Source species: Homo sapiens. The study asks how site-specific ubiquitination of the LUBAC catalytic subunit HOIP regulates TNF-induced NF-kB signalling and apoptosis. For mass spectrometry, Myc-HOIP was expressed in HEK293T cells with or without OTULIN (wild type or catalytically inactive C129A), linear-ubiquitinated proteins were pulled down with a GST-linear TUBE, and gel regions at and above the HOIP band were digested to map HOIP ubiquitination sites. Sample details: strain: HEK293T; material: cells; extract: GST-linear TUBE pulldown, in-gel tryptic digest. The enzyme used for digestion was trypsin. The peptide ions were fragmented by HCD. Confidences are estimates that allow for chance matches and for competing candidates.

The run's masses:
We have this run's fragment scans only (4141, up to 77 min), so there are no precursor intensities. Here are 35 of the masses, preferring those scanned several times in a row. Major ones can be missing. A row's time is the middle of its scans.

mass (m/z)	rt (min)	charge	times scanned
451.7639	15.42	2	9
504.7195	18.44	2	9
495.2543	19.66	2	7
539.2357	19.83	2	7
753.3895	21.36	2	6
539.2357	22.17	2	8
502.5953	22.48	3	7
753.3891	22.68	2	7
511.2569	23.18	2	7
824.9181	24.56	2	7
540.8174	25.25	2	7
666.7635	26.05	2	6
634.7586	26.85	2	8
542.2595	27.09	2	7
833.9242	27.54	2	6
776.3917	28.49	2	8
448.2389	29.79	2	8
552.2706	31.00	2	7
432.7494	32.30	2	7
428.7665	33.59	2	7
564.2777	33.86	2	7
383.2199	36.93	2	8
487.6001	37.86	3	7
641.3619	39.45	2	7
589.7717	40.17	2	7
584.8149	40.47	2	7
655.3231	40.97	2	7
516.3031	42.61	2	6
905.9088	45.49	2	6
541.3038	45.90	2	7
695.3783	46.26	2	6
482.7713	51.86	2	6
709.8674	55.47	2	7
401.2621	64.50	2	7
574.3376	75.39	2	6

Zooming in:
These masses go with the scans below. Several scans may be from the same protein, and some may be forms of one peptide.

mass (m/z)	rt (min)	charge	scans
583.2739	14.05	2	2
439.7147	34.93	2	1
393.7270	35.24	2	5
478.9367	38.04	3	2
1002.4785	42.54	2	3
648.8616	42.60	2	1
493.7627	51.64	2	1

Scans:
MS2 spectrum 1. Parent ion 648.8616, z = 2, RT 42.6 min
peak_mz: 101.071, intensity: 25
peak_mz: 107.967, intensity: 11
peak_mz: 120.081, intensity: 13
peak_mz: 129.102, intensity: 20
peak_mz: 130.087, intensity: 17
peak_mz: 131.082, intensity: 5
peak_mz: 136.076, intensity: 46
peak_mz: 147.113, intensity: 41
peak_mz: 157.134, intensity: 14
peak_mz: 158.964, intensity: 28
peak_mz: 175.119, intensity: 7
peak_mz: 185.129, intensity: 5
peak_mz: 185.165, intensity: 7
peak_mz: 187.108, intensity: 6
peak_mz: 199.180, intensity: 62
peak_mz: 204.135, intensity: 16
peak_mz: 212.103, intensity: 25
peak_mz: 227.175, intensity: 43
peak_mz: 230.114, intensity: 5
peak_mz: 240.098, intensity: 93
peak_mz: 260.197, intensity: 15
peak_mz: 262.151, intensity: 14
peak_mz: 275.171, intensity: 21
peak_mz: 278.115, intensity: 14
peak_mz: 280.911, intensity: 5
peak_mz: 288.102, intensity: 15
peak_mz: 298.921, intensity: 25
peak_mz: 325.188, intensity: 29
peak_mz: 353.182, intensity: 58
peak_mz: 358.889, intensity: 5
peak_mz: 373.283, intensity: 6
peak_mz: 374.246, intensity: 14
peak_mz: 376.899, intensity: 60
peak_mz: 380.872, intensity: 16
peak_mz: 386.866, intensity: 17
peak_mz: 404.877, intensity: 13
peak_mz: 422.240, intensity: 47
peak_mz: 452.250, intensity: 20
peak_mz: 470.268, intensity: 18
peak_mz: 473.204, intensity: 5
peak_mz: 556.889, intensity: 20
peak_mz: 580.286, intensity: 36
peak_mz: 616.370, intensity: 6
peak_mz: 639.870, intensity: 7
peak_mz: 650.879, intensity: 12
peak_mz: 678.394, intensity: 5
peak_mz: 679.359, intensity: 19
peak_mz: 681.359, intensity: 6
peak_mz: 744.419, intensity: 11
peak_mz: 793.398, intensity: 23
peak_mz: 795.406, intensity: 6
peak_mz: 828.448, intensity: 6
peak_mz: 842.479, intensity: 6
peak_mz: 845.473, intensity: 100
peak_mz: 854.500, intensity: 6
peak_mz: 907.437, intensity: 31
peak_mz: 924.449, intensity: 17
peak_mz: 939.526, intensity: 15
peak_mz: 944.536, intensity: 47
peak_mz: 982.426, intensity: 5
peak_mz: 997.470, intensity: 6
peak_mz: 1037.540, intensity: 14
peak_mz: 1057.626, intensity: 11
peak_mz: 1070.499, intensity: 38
Interpretation: QE(-h2o)LVTQNELLK (90%)
Fragment ions:
  101.07 a1
  129.10 y1-H2O
  130.09 y1-NH3
  147.11 y1
  199.18 int LL-CO
  212.10 a2
  227.18 int LL
  230.11 int TQ
  240.10 b2
  260.20 y2
  325.19 a3
  353.18 b3
  373.28 y3
  452.25 b4
  616.37 y5
  681.36 b6
  744.42 y6
  795.41 b7
  828.45 y7-NH3
  845.47 y7
  924.45 b8
  944.54 y8
  1037.54 b9
  1057.63 y9

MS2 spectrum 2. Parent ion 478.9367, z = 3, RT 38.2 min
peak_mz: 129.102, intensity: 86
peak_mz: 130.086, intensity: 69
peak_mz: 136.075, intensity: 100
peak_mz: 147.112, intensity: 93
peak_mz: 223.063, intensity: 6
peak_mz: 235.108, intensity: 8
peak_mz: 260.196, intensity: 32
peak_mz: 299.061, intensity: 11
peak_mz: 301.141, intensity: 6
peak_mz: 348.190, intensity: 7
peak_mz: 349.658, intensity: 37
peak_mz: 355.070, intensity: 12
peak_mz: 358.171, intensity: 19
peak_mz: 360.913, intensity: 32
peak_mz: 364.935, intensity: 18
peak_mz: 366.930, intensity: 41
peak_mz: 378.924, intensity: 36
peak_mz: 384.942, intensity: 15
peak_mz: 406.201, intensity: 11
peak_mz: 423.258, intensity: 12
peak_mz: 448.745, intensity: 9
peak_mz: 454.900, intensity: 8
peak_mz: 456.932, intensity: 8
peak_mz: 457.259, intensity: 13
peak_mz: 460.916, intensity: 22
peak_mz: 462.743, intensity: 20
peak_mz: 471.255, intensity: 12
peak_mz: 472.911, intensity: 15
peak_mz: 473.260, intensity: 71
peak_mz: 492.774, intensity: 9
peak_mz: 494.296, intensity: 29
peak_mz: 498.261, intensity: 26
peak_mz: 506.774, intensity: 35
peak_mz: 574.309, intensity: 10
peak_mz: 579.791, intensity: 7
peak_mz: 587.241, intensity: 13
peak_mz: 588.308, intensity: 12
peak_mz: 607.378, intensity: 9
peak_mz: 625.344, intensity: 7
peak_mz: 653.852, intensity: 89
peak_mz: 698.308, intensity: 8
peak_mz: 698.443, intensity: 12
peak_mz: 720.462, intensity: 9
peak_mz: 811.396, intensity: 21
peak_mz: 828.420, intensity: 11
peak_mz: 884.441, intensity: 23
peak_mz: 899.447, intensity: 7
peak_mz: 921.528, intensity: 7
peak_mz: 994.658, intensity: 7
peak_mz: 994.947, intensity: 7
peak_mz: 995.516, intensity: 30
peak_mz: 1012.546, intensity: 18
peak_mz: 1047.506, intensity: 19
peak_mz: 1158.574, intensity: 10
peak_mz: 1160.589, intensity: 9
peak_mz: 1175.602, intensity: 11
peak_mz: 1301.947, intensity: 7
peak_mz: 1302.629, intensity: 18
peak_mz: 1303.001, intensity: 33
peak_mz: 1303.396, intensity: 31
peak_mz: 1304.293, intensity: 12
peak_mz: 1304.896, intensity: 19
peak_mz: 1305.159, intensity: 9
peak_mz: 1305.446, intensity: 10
Interpretation: KGEREDLIAYLK (99%)
Fragment ions:
  129.10 y1-H2O
  130.09 y1-NH3
  136.08 imm Y
  147.11 y1
  235.11 int AY
  260.20 y2
  348.19 int IAY
  349.66 b6-NH3^2+
  358.17 b6^2+
  406.20 b7-NH3^2+
  423.26 y3
  462.74 b8-NH3^2+
  471.26 b8^2+
  473.26 precursor-NH3^3+
  494.30 y4
  498.26 b9-NH3^2+
  506.77 b9^2+
  579.79 b10-NH3^2+
  588.31 b10^2+
  607.38 y5
  625.34 y10^2+
  653.85 y11^2+
  698.31 b6-NH3
  720.46 y6
  811.40 b7-NH3
  828.42 b7
  995.52 b9-NH3
  1012.55 b9
  1158.57 b10-NH3
  1175.60 b10

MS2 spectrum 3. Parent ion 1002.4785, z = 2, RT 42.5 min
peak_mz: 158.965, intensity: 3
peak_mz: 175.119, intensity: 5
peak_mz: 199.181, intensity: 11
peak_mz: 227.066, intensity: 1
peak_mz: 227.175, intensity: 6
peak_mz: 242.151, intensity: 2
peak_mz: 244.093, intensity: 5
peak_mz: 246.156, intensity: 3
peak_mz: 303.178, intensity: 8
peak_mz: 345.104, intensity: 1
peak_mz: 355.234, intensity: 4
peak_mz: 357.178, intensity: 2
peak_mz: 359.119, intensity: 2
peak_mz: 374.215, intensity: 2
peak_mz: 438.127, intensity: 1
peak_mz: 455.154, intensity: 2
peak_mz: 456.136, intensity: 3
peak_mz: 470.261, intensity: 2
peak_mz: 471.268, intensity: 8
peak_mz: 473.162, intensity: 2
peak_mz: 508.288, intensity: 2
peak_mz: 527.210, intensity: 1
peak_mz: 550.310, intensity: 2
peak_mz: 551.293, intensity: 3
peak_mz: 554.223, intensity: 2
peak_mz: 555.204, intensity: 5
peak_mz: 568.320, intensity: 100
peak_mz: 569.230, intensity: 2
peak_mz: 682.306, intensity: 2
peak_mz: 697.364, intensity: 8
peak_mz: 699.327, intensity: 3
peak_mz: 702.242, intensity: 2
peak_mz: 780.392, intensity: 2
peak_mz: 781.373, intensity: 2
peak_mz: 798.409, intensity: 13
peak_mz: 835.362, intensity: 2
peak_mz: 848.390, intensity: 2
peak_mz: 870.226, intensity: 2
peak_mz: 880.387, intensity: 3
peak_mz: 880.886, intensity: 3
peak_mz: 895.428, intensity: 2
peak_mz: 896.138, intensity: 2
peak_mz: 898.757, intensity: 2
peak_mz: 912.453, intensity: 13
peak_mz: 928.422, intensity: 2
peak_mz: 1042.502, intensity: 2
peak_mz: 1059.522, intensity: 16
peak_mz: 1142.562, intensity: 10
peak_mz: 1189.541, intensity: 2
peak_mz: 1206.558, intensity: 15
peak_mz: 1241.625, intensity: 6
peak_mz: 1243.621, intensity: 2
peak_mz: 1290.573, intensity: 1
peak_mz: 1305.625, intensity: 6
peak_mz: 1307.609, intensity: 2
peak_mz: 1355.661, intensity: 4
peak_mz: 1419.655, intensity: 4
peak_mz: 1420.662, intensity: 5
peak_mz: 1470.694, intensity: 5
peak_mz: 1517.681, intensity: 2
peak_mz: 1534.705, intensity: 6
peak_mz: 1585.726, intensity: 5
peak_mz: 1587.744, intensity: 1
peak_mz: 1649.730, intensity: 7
Interpretation: none found

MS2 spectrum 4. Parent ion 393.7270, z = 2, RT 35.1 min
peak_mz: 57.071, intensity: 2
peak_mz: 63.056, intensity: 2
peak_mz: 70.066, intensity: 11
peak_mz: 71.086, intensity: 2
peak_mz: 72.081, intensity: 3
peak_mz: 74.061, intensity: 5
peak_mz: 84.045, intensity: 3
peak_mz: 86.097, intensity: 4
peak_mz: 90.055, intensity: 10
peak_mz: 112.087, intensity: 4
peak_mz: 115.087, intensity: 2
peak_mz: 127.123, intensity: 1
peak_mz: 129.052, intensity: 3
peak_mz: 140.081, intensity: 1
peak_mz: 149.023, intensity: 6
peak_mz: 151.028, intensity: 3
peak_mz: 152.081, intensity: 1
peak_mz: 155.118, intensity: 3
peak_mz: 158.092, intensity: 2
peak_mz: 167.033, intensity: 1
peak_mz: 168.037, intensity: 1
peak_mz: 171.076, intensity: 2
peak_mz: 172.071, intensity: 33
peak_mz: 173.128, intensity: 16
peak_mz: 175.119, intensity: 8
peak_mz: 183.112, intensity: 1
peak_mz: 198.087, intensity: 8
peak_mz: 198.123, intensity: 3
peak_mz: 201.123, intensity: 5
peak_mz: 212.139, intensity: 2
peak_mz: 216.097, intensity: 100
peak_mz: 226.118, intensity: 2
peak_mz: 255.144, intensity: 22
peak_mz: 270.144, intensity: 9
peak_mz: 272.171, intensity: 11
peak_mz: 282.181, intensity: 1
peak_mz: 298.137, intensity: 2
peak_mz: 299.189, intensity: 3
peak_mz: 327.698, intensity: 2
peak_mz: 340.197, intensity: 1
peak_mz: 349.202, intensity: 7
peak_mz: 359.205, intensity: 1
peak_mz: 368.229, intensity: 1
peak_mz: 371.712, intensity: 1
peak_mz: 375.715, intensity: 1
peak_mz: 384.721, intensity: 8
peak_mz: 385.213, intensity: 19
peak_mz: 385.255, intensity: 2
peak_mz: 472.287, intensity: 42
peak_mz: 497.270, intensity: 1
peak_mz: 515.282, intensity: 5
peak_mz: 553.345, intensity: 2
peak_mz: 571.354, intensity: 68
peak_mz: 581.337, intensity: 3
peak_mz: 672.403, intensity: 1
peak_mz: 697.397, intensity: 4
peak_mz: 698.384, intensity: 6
Interpretation: NSLLSPR (90%)
Fragment ions:
  70.07 imm P
  86.10 imm L/I
  112.09 imm R-NH3
  158.09 y1-NH3
  175.12 y1
  255.14 y2-NH3
  272.17 y2
  298.14 b3-NH3
  327.70 y6-H2O^2+
  359.21 y3
  384.72 precursor-H2O^2+
  385.21 precursor-NH3^2+
  472.29 y4
  497.27 b5-H2O
  515.28 b5
  672.40 y6

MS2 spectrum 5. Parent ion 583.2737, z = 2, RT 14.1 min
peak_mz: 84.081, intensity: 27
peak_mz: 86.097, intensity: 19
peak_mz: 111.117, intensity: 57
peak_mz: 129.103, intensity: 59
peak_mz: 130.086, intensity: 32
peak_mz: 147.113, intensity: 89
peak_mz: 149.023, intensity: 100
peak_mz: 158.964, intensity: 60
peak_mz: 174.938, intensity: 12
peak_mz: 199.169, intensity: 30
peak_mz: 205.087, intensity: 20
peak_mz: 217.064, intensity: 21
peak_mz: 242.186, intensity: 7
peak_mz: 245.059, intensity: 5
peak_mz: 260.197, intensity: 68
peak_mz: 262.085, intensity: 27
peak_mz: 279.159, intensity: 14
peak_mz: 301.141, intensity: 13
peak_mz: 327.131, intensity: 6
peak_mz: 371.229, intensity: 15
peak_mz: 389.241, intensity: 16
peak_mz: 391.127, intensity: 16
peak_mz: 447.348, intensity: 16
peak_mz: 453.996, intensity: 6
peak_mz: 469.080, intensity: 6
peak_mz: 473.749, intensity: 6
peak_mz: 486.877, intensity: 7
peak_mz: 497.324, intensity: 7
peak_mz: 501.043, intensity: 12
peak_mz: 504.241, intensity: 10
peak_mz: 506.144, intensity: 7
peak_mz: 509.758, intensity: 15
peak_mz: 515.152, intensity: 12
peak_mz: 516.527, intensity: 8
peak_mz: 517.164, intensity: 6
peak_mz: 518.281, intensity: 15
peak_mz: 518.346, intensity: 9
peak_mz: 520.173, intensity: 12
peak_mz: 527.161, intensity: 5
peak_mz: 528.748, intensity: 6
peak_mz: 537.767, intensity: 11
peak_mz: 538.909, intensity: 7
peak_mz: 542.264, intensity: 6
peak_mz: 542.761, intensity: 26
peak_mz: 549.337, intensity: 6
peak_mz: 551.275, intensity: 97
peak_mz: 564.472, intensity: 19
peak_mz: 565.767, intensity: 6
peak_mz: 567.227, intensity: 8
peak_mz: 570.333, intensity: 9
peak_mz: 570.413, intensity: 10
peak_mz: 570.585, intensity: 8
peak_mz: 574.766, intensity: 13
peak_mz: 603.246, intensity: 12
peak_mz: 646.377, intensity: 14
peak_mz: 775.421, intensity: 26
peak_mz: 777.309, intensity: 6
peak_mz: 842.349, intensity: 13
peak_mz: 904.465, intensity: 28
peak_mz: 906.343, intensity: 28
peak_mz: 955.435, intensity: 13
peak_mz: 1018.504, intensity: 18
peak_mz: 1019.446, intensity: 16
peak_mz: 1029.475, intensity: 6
Interpretation: M(ox)NEEKEELK (99%)
Fragment ions:
  84.08 imm K-NH3
  86.10 imm L/I
  129.10 y1-H2O
  130.09 y1-NH3
  147.11 y1
  242.19 y2-H2O
  245.06 b2-NH3
  260.20 y2
  262.09 b2
  327.13 b3-CH4SO
  371.23 y3-H2O
  389.24 y3
  391.13 b3
  509.76 y8^2+
  518.28 y4
  520.17 b4
  551.28 precursor-CH4SO^2+
  574.77 precursor-NH3^2+
  646.38 y5
  775.42 y6
  777.31 b6
  842.35 b7-CH4SO
  904.47 y7
  906.34 b7
  955.44 b8-CH4SO
  1018.50 y8
  1019.45 b8

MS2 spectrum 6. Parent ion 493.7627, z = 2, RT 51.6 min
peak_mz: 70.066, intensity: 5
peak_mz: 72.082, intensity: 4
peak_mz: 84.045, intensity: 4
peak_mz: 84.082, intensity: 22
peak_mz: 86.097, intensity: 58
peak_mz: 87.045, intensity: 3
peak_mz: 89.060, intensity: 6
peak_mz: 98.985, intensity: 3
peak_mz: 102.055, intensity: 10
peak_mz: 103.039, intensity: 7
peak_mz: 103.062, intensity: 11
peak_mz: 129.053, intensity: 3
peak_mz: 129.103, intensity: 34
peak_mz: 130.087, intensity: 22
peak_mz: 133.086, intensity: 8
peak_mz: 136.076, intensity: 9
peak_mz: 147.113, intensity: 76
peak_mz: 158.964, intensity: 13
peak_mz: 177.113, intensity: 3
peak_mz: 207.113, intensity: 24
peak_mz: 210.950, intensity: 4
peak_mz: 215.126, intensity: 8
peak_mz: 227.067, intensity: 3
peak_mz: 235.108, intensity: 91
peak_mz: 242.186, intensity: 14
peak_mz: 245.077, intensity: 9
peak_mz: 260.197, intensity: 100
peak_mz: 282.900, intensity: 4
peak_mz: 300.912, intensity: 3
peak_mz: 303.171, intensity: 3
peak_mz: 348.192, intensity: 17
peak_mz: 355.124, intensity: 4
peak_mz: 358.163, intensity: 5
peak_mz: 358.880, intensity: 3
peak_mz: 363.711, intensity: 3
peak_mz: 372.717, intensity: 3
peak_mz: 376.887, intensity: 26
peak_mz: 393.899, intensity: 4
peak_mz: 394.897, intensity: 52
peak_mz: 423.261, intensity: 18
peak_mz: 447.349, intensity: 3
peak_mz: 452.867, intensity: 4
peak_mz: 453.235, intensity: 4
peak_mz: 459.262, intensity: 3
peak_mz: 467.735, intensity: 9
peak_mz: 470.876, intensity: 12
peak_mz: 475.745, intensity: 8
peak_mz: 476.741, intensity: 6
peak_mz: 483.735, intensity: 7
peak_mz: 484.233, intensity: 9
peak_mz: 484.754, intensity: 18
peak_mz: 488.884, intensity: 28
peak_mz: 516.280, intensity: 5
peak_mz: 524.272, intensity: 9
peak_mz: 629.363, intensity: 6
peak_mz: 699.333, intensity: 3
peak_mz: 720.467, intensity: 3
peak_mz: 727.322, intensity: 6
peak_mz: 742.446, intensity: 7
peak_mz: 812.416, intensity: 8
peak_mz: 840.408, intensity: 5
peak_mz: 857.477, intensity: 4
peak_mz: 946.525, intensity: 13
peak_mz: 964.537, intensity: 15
Interpretation: no peptide assigned

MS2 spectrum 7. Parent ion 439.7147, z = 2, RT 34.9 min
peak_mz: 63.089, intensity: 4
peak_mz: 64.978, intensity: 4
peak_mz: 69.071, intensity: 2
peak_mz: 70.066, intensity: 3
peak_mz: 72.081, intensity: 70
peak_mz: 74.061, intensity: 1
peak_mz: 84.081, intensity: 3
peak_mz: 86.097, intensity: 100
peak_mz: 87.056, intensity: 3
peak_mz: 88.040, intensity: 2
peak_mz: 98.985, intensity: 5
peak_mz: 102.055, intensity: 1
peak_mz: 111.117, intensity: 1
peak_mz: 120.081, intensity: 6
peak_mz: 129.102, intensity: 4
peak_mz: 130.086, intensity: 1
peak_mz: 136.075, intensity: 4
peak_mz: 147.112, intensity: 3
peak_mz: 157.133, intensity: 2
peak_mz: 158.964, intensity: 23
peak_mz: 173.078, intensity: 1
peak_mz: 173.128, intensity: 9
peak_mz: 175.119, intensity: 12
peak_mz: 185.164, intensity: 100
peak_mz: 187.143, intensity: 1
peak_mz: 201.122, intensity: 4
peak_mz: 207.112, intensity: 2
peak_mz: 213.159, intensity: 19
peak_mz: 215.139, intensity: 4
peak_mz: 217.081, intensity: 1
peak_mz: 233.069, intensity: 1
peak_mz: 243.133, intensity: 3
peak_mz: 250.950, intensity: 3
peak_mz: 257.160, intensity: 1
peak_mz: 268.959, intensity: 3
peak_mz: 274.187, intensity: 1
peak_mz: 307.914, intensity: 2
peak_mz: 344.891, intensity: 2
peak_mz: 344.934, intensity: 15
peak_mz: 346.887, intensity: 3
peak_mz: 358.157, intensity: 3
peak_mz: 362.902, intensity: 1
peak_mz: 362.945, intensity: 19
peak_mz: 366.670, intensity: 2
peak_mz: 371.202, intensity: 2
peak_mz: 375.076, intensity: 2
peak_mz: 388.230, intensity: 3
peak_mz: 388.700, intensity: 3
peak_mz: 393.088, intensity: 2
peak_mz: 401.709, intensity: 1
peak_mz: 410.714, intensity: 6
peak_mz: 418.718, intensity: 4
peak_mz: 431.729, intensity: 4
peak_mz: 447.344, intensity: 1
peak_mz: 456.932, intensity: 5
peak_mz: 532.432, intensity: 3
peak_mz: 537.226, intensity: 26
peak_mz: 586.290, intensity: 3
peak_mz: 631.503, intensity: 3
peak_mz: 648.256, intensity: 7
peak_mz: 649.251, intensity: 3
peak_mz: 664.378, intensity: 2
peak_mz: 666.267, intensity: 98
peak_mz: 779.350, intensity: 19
Interpretation: VIEC[+45.9877]NVR (90%)
Fragment ions:
  72.08 imm V
  86.10 imm L/I
  87.06 imm N
  102.06 imm E
  175.12 y1
  185.16 a2
  213.16 b2
  215.14 int IE-CO
  243.13 int IE
  257.16 y2-NH3
  274.19 y2
  371.20 y3-NH3
  375.08 int EC[+45.9877]N-H2O
  388.23 y3
  393.09 int EC[+45.9877]N
  537.23 y4
  648.26 y5-H2O
  666.27 y5
  779.35 y6

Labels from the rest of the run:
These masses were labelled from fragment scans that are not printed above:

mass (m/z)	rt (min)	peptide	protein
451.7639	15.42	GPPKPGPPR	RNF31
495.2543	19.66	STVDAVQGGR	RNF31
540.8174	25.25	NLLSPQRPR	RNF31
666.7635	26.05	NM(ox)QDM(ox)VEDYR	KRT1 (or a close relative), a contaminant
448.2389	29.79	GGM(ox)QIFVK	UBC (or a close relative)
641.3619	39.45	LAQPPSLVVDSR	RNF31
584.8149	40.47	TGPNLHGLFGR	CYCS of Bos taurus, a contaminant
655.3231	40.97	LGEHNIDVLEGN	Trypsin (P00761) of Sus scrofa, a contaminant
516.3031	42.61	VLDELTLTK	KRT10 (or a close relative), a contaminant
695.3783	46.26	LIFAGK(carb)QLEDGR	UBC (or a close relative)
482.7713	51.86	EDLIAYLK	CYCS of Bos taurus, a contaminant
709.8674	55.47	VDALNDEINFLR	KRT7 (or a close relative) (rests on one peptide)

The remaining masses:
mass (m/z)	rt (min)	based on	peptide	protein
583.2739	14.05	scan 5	M(ox)NEEKEELK	TNIP1
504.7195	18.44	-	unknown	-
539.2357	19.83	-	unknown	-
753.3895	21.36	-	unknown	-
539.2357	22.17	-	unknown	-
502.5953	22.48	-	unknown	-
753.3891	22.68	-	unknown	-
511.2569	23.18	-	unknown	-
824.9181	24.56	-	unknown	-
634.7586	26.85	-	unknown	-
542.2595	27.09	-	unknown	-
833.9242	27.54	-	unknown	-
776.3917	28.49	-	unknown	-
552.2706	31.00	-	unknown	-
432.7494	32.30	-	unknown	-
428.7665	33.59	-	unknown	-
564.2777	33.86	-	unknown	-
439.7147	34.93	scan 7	VIEC[+45.9877]NVR	CAD
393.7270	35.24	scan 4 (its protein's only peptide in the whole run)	NSLLSPR	CPT1C (rests on one peptide)
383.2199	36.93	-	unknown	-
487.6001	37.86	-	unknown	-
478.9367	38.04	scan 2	KGEREDLIAYLK	CYCS of Bos taurus, a contaminant
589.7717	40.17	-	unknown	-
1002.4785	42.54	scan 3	unknown	-
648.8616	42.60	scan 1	QE(-h2o)LVTQNELLK	TNIP1
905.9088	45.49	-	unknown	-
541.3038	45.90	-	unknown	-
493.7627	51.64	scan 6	unknown	-
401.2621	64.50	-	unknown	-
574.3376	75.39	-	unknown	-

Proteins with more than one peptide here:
- Scans 1 and 5: 2 peptides of TNFAIP3-interacting protein 1 (TNIP1, Q15025). These scans cover residues 453-463 and 483-491 of its 636 residues.